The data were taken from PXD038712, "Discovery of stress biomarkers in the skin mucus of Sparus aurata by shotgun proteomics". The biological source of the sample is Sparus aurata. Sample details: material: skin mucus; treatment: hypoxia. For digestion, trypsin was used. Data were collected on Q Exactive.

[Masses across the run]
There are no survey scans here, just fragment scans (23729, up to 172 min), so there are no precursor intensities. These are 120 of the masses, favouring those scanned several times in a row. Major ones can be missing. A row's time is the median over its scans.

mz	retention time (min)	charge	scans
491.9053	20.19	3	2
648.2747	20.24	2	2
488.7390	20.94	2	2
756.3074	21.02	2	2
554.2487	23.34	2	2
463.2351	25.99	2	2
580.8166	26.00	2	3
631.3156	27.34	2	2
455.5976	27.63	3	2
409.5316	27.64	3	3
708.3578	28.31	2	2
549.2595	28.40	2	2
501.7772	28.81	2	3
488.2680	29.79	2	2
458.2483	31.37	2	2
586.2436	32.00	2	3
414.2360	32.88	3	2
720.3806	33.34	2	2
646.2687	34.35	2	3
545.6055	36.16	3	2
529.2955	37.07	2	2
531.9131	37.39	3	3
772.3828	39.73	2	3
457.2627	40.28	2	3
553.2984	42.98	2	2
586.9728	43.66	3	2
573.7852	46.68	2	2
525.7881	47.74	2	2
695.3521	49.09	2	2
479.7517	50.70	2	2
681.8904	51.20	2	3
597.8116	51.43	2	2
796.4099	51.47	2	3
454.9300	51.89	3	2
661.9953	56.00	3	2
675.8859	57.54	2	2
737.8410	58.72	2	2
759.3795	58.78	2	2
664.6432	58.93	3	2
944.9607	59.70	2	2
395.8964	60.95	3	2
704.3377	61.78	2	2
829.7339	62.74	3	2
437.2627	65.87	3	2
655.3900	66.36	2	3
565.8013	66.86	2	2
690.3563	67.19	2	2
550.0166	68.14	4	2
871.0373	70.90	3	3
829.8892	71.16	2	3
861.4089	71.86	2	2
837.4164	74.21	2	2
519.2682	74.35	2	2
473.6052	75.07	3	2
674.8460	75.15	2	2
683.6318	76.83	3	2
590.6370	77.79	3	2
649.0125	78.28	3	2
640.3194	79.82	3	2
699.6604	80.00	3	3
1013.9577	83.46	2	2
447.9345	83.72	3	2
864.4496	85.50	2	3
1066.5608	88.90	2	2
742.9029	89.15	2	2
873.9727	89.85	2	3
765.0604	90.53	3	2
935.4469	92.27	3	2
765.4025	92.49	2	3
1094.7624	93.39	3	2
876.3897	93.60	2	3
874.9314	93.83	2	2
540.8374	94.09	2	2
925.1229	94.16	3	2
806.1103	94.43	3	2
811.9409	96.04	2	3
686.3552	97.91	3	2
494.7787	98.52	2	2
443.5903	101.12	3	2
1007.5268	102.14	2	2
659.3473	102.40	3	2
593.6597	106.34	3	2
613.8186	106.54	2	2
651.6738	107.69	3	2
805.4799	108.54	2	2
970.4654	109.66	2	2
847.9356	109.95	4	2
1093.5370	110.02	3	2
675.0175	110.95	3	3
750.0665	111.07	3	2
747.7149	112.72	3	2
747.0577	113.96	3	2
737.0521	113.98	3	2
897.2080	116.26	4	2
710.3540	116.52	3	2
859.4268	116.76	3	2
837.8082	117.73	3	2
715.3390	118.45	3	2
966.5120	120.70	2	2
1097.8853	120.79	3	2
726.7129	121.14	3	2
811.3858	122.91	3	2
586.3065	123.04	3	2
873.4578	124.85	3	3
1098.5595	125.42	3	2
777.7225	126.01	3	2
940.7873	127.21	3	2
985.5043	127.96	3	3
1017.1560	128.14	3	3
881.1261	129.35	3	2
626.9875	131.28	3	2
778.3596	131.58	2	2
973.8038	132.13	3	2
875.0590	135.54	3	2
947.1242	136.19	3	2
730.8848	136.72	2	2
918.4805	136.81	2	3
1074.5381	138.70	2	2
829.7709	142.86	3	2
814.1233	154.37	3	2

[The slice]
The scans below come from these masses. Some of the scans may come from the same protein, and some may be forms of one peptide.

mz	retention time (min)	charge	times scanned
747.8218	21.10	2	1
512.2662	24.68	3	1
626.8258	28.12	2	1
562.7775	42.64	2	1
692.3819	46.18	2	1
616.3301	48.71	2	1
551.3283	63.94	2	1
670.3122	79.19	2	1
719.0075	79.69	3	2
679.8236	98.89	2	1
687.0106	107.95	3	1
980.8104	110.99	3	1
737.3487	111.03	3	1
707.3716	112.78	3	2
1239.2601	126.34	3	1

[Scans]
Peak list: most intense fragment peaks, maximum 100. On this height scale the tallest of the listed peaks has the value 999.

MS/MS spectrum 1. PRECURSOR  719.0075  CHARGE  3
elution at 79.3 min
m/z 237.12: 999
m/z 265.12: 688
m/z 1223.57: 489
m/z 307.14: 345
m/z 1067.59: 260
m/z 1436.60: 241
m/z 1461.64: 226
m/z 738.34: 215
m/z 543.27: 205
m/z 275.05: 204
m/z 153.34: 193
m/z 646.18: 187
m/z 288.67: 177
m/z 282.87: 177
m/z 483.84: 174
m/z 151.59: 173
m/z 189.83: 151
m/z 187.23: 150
Fragment annotation:
m/z 307.14: y2 +C[Carbamidomethyl]K
m/z 543.27: y4 +HV
m/z 1223.57: y9
m/z 265.12: b2 +TY
m/z 237.12: a2
Peptide matches:
- TYVPGQSQAPC[Carbamidomethyl]YFIHVC[Carbamidomethyl]K	low, 60%
Source protein: Glycine N-methyltransferase (GNMT, A0A671WPK4), if the peptide is right

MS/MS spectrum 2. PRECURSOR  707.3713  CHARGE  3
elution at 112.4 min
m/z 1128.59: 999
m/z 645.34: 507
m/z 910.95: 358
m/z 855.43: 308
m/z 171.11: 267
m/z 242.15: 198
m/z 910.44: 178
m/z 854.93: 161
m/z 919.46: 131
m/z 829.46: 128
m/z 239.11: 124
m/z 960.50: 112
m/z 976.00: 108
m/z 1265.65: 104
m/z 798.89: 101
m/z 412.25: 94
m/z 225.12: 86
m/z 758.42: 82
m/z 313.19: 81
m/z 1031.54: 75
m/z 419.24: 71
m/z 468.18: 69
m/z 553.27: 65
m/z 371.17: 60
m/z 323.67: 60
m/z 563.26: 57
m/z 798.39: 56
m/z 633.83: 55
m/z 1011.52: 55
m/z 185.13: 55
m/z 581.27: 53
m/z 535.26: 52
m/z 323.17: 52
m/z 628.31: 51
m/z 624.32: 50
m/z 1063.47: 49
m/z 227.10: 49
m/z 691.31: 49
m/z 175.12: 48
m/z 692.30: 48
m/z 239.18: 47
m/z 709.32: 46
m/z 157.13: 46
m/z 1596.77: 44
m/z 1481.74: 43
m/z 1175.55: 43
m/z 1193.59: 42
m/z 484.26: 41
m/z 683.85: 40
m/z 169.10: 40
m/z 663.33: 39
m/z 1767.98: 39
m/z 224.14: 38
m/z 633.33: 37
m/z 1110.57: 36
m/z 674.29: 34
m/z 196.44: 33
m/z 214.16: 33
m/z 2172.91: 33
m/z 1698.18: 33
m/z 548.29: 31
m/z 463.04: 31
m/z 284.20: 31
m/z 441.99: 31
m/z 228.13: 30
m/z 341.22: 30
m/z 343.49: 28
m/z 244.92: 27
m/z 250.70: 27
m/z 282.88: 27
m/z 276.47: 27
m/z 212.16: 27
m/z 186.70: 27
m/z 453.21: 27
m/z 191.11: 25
Fragment annotation:
m/z 175.12: y1 +R
m/z 419.24: y3 +LM
m/z 548.29: y4 +E
m/z 645.34: y5 +P
m/z 323.17: y5++
m/z 758.42: y6 +I
m/z 829.46: y7 +A
m/z 960.50: y8 +M
m/z 1031.54: y9 +A
m/z 1128.59: y10 +P
m/z 1265.65: y11 +H
m/z 633.33: y11++
m/z 683.85: y12++ +T
m/z 798.39: y14++ +ND
m/z 854.93: y15++ +L
m/z 171.11: b2 +VA
m/z 284.20: b3 +I
m/z 412.25: b4 +Q
m/z 628.31: y5-NH3
m/z 1110.57: y10-H2O
m/z 624.32: y11-H2O++
m/z 910.44: y16-NH3++
m/z 157.13: int(AI-CO)
m/z 169.10: int(PA)
m/z 185.13: int(AI)
m/z 214.16: int(IQ-CO)
m/z 227.10: int(PE)
m/z 228.13: int(LN)
m/z 239.11: int(TH)
m/z 242.15: int(IQ)
m/z 313.19: int(AIQ)
m/z 371.17: int(PAMA)
m/z 468.18: int(NDTH)
m/z 484.26: int(PAMAI)
m/z 633.83: y11++ iso1
m/z 798.89: y14++ iso1
m/z 855.43: y15++ iso1
m/z 910.95: y16-NH3++ iso1
Peptide matches:
- VAIQLNDTHPAMAIPELMR	high, 99%
Source protein: Alpha-1,4 glucan phosphorylase (PYGL, A0A671WEA0)

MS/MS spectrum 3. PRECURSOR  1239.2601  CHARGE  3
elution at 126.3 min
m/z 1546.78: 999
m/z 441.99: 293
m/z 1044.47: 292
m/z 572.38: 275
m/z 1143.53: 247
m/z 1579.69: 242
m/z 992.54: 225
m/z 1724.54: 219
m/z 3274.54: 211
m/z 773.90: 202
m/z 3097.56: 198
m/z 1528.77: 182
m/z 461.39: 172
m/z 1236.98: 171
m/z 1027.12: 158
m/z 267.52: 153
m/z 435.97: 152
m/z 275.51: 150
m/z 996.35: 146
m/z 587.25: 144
Fragment annotation: none made
Peptide matches: no confident match

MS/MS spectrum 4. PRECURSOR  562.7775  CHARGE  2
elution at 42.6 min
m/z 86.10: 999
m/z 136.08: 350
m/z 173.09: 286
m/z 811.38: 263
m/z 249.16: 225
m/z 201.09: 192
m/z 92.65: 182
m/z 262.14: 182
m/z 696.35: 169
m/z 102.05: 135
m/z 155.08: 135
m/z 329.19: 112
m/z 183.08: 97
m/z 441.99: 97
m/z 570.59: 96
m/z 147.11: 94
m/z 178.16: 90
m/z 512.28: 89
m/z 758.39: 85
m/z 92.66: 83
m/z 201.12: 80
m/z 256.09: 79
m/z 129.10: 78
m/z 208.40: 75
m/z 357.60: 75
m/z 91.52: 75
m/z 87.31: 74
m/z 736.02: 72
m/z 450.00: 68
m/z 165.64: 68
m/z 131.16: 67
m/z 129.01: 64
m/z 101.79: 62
Fragment annotation:
m/z 147.11: y1 +K
m/z 262.14: y2 +D
m/z 696.35: y6
m/z 811.38: y7 +D
m/z 201.09: b2 +EA
m/z 129.10: y1-H2O
m/z 183.08: b2-H2O
m/z 102.05: a1
m/z 173.09: a2
m/z 86.10: imm L/I
m/z 136.08: imm Y
Peptide matches:
- EAIDGTYIDK	high, 99%
Source protein: Small ribosomal subunit protein uS17 (RPS11, A0A671Y901)

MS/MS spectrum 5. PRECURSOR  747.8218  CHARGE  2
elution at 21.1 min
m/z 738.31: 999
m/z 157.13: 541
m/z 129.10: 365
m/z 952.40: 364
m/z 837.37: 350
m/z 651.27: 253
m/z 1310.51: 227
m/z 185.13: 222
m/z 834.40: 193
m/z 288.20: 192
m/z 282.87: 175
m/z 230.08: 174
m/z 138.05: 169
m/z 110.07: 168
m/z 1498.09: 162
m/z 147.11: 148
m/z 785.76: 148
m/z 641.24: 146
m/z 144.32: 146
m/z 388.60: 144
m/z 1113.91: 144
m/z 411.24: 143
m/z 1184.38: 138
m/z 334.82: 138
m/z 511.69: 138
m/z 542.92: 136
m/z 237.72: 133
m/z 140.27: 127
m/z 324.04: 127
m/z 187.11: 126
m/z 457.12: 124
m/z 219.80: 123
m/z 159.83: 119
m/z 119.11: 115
Fragment annotation:
m/z 147.11: y1 +K
m/z 651.27: y5
m/z 738.31: y6 +S
m/z 837.37: y7 +V
m/z 952.40: y8 +D
m/z 1310.51: y11 +DNE
m/z 185.13: b2 +LA
m/z 129.10: y1-H2O
m/z 641.24: b6-NH3
m/z 157.13: a2
m/z 187.11: int(VS)
m/z 230.08: int(DN)
Peptide matches:
- LADNEDVSC[Carbamidomethyl]DQTK	high, 99%
Source protein: FYVE and coiled-coil domain autophagy adaptor 1 (FYCO1, A0A671VCK0)

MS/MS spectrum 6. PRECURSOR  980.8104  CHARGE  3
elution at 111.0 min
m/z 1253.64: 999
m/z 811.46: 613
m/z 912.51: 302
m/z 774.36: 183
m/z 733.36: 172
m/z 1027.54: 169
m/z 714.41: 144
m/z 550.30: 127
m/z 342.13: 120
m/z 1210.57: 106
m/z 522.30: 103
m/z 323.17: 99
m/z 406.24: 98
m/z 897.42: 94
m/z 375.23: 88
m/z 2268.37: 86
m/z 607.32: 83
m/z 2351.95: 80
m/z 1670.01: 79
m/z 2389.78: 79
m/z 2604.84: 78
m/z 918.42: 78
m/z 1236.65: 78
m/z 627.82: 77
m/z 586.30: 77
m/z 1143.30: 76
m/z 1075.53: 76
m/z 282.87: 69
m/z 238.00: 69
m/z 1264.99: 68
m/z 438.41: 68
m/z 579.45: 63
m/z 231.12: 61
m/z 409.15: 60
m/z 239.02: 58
Fragment annotation:
m/z 375.23: y3 +TVR
m/z 714.41: y6 +PIE
m/z 811.46: y7 +P
m/z 406.24: y7++
m/z 912.51: y8 +T
m/z 1027.54: y9 +D
m/z 1253.64: y11 +PE
m/z 231.12: b2 +MV
m/z 586.30: b6
m/z 774.36: b8 +GM
m/z 1210.57: b14
m/z 1075.53: y22-NH3++
m/z 323.17: int(PGPA)
m/z 342.13: int(PED)
Peptide matches:
- MVVGQAGMPGPAGGLGGSYPEDTPPIETVR	fairly high, 90%
Source protein: Alpha-2-macroglobulin bait region domain-containing protein (LOC115568978, A0A671UBV1)

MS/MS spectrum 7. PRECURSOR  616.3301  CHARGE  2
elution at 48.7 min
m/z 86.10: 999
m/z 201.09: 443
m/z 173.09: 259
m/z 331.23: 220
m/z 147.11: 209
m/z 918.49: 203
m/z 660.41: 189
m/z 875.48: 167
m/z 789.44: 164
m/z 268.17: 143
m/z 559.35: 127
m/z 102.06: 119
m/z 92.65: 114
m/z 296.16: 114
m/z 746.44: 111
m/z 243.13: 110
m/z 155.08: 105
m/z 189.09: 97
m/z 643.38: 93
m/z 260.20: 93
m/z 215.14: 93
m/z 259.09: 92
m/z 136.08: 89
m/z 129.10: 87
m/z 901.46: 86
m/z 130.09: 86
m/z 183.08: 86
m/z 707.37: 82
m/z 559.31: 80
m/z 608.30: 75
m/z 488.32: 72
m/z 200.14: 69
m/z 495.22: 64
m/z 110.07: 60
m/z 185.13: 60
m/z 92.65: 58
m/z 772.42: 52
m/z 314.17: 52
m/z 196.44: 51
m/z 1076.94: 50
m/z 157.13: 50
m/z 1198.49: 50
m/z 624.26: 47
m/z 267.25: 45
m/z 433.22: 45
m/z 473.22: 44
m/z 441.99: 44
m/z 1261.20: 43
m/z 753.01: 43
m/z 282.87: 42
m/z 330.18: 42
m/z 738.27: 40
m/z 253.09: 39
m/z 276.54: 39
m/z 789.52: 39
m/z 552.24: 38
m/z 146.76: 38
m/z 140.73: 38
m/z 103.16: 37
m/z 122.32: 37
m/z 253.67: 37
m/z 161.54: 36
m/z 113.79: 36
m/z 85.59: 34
Fragment annotation:
m/z 147.11: y1 +K
m/z 260.20: y2 +L
m/z 331.23: y3 +A
m/z 488.32: y4 +R[Deamidated]
m/z 559.35: y5 +A
m/z 660.41: y6 +T
m/z 789.44: y7 +E
m/z 918.49: y8 +E
m/z 201.09: b2 +EA
m/z 314.17: b3 +I
m/z 129.10: y1-H2O
m/z 130.09: y1-NH3
m/z 643.38: y6-NH3
m/z 772.42: y7-NH3
m/z 901.46: y8-NH3
m/z 183.08: b2-H2O
m/z 296.16: b3-H2O
m/z 102.06: a1
m/z 173.09: a2
m/z 157.13: int(AI-CO)
m/z 185.13: int(AI)
m/z 215.14: int(IE-CO)
m/z 243.13: int(IE)
m/z 259.09: int(EE)
m/z 330.18: int(TAR[Deamidated])
m/z 473.22: int(IEET)
m/z 86.10: imm L/I
Peptide matches:
- EAIEETAR[Deamidated]ALK	fairly high, 90%
Source protein: Alpha-1,4 glucan phosphorylase (PYGL, A0A671WEA0)

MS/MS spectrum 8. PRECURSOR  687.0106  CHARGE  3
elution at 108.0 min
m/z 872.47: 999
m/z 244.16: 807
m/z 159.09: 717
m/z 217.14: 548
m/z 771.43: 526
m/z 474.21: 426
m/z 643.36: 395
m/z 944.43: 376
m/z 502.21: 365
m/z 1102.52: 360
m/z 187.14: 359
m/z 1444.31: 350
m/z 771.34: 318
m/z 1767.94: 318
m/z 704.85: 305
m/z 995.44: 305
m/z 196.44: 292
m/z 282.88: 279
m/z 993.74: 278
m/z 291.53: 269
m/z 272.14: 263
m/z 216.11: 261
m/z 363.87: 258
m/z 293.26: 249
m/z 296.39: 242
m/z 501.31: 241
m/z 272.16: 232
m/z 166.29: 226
Fragment annotation: none made
Peptide matches: unidentified

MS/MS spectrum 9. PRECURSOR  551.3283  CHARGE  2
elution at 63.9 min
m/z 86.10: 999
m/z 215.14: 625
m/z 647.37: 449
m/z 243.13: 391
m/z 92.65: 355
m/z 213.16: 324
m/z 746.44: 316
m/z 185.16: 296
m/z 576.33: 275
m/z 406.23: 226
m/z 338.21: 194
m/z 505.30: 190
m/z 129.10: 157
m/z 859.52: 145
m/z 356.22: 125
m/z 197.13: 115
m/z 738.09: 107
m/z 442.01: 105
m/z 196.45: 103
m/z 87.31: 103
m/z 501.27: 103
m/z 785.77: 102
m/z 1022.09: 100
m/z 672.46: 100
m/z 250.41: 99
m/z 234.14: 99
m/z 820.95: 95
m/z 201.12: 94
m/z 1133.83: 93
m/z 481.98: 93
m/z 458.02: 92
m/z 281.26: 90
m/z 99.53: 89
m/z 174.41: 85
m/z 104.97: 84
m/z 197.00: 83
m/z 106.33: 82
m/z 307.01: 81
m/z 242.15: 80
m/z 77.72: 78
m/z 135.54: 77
Fragment annotation:
m/z 234.14: y2 +SK
m/z 406.23: y4 +TA
m/z 505.30: y5 +V
m/z 576.33: y6 +A
m/z 647.37: y7 +A
m/z 746.44: y8 +V
m/z 859.52: y9 +I
m/z 243.13: b2 +EL
m/z 356.22: b3 +I
m/z 129.10: y1-H2O
m/z 338.21: b3-H2O
m/z 215.14: a2
m/z 185.16: int(IV-CO)
m/z 201.12: int(VT)
m/z 213.16: int(IV)
m/z 242.15: int(VAA)
m/z 86.10: imm L/I
Peptide matches:
- ELIVAAVTASK	high, 99%
Source protein: Histone H1 (A0A671VCQ7)

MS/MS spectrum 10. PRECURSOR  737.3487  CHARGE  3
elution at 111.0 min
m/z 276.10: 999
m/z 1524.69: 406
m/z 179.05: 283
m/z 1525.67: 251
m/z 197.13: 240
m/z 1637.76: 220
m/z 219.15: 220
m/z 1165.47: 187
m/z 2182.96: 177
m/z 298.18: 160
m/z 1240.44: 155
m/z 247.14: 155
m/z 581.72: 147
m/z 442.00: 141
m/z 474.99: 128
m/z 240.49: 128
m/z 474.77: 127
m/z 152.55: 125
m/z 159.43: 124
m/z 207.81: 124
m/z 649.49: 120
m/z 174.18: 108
Fragment annotation:
m/z 179.05: y1 +C[Carbamidomethyl]
m/z 276.10: y2 +P
m/z 247.14: b2 +VF
m/z 1524.69: b13
m/z 1637.76: b14 +I
m/z 219.15: a2
m/z 197.13: int(PV)
m/z 298.18: int(PVT)
Peptide matches:
- VFIFQAC[Carbamidomethyl]RGDQSDIPVTPC[Carbamidomethyl]	fairly high, 90%
Source protein: Caspase-6 (CASP6, A0A671WS44)

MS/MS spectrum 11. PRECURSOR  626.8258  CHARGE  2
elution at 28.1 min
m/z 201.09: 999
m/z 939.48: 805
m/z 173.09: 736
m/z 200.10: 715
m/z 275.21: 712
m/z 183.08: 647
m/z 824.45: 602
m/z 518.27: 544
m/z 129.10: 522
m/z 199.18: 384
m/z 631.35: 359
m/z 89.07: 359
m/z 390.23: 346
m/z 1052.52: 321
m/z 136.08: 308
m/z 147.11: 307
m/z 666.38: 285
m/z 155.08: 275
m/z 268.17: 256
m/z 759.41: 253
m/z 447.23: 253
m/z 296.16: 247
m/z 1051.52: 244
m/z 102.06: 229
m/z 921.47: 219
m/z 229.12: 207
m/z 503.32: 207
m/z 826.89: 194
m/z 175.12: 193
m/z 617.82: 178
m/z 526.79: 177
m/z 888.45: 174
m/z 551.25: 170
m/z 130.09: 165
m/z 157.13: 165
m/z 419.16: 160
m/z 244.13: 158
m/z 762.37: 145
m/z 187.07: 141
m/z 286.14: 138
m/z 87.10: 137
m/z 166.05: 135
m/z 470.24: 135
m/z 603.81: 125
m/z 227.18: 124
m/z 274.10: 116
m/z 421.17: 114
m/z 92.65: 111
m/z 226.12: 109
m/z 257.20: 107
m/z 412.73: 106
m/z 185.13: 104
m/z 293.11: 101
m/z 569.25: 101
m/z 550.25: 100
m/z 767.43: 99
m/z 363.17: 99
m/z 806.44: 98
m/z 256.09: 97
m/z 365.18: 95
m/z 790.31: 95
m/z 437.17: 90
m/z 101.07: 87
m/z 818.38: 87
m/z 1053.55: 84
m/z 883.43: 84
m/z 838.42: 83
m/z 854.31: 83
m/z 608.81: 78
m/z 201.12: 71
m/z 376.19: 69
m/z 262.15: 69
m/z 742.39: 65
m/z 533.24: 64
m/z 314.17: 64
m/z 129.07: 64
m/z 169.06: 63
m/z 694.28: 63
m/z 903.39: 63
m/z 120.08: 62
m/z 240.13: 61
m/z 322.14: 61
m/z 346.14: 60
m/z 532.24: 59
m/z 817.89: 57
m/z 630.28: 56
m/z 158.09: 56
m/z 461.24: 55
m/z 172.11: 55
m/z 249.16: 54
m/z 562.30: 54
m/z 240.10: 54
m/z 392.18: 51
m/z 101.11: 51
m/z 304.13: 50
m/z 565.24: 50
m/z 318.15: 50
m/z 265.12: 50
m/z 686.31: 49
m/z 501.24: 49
Compared with scan 4, this peptide measures about 128.10 Da heavier. The peaks in common include scan 4's b2 and y1. Shifted by that mass: that scan's y2 to 390.23 (y3 here), y6 to 824.45 (y7 here), y7 to 939.48 (y8 here).
Fragment annotation:
m/z 147.11: y1 +K
m/z 275.21: y2 +K
m/z 390.23: y3 +D
m/z 503.32: y4 +I
m/z 666.38: y5 +Y
m/z 767.43: y6 +T
m/z 824.45: y7 +G
m/z 412.73: y7++
m/z 939.48: y8 +D
m/z 470.24: y8++
m/z 526.79: y9++ +I
m/z 562.30: y10++ +A
m/z 201.09: b2 +EA
m/z 314.17: b3 +I
m/z 129.10: y1-H2O
m/z 130.09: y1-NH3
m/z 257.20: y2-H2O
m/z 806.44: y7-H2O
m/z 921.47: y8-H2O
m/z 461.24: y8-H2O++
m/z 518.27: y9-NH3++
m/z 183.08: b2-H2O
m/z 296.16: b3-H2O
m/z 569.25: b6-H2O
m/z 102.06: a1
m/z 173.09: a2
m/z 617.82: p-H2O++
m/z 157.13: int(AI-CO)
m/z 185.13: int(AI)
m/z 201.12: int(ID-CO)
m/z 229.12: int(ID)
m/z 244.13: int(DK)
m/z 256.09: int(DGT-H2O)
m/z 265.12: int(TY)
m/z 274.10: int(DGT)
m/z 286.14: int(IDG)
m/z 304.13: int(GTY-H2O)
m/z 322.14: int(GTY)
m/z 392.18: int(YID)
m/z 437.17: int(DGTY)
m/z 101.11: imm K
m/z 136.08: imm Y
Peptide matches:
- EAIDGTYIDKK	high, 99%
Source protein: Small ribosomal subunit protein uS17 (RPS11, A0A671Y901)
Probably co-isolated: AQYEQIAANSR (2+, m/z 625.81): y1 175.12, b2 200.10, y2 262.15, b3 363.17, y3 376.19, y4 447.23, y6 631.35, y7 759.41, y8 888.45, y9 1051.52

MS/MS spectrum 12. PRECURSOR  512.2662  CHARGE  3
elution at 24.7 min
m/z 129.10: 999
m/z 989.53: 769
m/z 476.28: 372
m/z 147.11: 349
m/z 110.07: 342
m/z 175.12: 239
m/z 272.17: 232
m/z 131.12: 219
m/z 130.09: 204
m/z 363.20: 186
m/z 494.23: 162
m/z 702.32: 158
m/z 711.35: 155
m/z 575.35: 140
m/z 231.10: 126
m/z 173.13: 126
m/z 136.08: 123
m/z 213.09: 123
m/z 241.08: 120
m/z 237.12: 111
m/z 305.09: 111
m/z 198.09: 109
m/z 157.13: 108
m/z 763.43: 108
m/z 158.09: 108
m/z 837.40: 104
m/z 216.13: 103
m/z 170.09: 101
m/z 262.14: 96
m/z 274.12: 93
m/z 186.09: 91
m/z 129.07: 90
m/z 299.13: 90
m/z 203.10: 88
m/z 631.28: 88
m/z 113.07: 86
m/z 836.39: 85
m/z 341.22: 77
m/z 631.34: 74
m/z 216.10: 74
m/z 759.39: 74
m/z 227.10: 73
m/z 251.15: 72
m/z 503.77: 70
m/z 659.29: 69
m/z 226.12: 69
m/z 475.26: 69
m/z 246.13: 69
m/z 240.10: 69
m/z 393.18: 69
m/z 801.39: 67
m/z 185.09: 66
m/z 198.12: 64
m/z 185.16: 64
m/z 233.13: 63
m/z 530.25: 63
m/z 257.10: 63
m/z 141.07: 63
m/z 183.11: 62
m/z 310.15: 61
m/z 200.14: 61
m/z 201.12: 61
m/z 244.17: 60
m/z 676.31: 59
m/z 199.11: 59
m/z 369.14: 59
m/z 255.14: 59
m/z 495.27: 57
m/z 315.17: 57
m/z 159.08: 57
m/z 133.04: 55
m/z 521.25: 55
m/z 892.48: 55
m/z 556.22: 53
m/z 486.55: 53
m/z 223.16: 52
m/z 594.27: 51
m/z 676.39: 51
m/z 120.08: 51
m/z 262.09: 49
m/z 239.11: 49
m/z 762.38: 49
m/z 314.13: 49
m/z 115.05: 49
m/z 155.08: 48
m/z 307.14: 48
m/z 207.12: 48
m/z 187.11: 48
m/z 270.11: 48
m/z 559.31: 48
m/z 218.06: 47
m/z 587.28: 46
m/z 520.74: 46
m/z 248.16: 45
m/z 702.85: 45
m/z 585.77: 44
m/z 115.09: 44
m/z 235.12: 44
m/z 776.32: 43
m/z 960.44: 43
Fragment annotation:
m/z 175.12: y1 +R
m/z 363.20: y3 +TS
m/z 476.28: y4 +I
m/z 575.35: y5 +V
m/z 676.39: y6 +T
m/z 763.43: y7 +S
m/z 892.48: y8 +E
m/z 989.53: y9 +P
m/z 495.27: y9++
m/z 559.31: y10++ +K
m/z 631.34: y12++ +GS
m/z 711.35: y13++ +C[Carbamidomethyl]
m/z 274.12: b2 +LC[Carbamidomethyl]
m/z 960.44: b9
m/z 530.25: b10++ +V
m/z 158.09: y1-NH3
m/z 702.85: y13-NH3++
m/z 246.13: a2
m/z 305.09: int(C[Carbamidomethyl]GS)
m/z 314.13: int(PES)
m/z 133.04: imm C(cam)
Peptide matches:
- LC[Carbamidomethyl]GSKPESTVITSR	high, 99%
Source protein: ST14 transmembrane serine protease matriptase b (LOC115584951, A0A671U7J8)
Probably co-isolated: GGTEEEQVAHTMDK (3+, m/z 511.23): b2 115.05, y1 147.11, b3 216.10, y2 262.14, y3 393.18, y4 494.23, y5 631.28, y6 702.32, y7 801.39

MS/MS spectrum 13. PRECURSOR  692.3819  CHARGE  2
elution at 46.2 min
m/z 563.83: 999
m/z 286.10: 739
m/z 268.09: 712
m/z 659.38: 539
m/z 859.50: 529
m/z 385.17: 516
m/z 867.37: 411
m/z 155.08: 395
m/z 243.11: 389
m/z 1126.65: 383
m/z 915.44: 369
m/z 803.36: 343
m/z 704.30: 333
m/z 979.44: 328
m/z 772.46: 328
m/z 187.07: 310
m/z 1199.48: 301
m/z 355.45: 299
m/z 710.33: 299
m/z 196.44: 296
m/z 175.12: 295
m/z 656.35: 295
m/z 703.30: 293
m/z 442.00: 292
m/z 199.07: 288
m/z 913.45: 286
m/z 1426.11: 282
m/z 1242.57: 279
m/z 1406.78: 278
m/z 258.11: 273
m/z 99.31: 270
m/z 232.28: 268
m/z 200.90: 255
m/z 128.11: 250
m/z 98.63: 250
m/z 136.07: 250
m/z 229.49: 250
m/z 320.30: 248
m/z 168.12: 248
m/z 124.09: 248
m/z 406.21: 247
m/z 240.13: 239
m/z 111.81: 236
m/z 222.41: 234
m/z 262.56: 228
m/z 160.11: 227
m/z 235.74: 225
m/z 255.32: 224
Fragment annotation:
m/z 175.12: y1 +R
m/z 659.38: y6
m/z 772.46: y7 +I
m/z 859.50: y8 +S
m/z 1126.65: y11 +PGL
m/z 563.83: y11++
m/z 187.07: b2 +GE
m/z 258.11: b3 +A
Peptide matches:
- GEAPGLSIGEVAKR	fairly high, 90%
Source protein: High mobility group-T protein-like (LOC115594324, A0A671YGC2)

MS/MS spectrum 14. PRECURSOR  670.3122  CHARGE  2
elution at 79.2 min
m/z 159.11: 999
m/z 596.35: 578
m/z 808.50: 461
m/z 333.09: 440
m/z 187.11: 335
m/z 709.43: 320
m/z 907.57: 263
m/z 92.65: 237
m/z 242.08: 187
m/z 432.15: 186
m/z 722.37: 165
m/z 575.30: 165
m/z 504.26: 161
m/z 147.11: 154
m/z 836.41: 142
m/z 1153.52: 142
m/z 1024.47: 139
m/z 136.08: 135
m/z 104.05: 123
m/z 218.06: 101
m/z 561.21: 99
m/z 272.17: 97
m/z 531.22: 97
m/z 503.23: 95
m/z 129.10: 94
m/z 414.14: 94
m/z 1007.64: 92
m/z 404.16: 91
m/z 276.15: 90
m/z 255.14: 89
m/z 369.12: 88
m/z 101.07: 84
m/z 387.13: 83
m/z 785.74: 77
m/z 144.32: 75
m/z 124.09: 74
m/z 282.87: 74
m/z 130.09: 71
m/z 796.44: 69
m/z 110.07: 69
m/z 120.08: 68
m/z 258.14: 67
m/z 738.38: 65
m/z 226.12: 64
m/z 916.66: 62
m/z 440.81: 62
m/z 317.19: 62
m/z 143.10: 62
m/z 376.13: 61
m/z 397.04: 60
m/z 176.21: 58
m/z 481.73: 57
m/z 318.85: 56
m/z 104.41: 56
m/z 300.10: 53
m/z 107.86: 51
Fragment annotation:
m/z 147.11: y1 +K
m/z 276.15: y2 +E
m/z 504.26: y4 +DI
m/z 575.30: y5 +A
m/z 722.37: y6 +F
m/z 836.41: y7 +N
m/z 1024.47: y9 +GM
m/z 1153.52: y10 +E
m/z 187.11: b2 +SV
m/z 129.10: y1-H2O
m/z 130.09: y1-NH3
m/z 258.14: y2-H2O
m/z 159.11: a2
m/z 432.15: int(EGMN)
m/z 104.05: imm M
m/z 120.08: imm F
Peptide matches:
- SVEGMNFADIEK	high, 99%
Source protein: Dihydrolipoyllysine-residue succinyltransferase component of 2-oxoglutarate dehydrogenase complex, mitochondrial (DLST, A0A671U1B9)

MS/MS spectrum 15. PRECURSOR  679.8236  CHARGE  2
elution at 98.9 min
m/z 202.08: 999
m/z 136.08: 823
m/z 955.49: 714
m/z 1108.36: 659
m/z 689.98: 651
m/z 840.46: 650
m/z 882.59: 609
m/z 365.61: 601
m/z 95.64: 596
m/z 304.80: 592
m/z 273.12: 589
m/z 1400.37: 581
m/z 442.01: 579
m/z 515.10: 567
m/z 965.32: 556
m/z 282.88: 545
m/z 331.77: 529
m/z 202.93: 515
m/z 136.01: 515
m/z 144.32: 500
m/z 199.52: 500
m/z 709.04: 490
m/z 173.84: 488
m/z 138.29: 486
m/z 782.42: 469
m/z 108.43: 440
Fragment annotation:
m/z 840.46: y7
m/z 955.49: y8 +D
m/z 202.08: b2 +NS
m/z 273.12: b3 +A
m/z 136.08: imm Y
Peptide matches:
- NSAMDNFLGVYK	fairly high, 90%
Source protein: Poly [ADP-ribose] polymerase (PARP1, A0A671XE96)

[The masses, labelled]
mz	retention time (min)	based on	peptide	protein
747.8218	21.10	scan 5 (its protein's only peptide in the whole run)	LADNEDVSC[Carbamidomethyl]DQTK	FYCO1 (rests on one peptide)
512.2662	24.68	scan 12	LC[Carbamidomethyl]GSKPESTVITSR	ST14 transmembrane serine protease matriptase b (A0A671U7J8)
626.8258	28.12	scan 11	EAIDGTYIDKK	RPS11
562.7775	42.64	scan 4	EAIDGTYIDK	RPS11
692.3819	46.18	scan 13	GEAPGLSIGEVAKR	High mobility group-T protein-like (A0A671YGC2)
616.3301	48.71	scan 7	EAIEETAR[Deamidated]ALK	PYGL
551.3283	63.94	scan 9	ELIVAAVTASK	Histone H1 (A0A671VCQ7)
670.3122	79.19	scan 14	SVEGMNFADIEK	DLST
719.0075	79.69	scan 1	TYVPGQSQAPC[Carbamidomethyl]YFIHVC[Carbamidomethyl]K (uncertain)	GNMT, if the peptide is right
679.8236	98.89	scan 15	NSAMDNFLGVYK	PARP1
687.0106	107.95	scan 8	not assigned	-
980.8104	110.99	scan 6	MVVGQAGMPGPAGGLGGSYPEDTPPIETVR	Alpha-2-macroglobulin bait region domain-containing protein (A0A671UBV1)
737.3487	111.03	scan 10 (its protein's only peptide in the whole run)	VFIFQAC[Carbamidomethyl]RGDQSDIPVTPC[Carbamidomethyl]	CASP6 (rests on one peptide)
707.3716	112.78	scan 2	VAIQLNDTHPAMAIPELMR	PYGL
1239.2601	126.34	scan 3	not assigned	-

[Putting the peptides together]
- Scans 2 and 7: 2 peptides of Alpha-1,4 glucan phosphorylase (PYGL, A0A671WEA0). These scans cover residues 332-350 and 841-851 of its 853 residues.
- Scans 4 and 11: 2 peptides of Small ribosomal subunit protein uS17 (RPS11, A0A671Y901). These scans cover residues 52-62 of its 161 residues.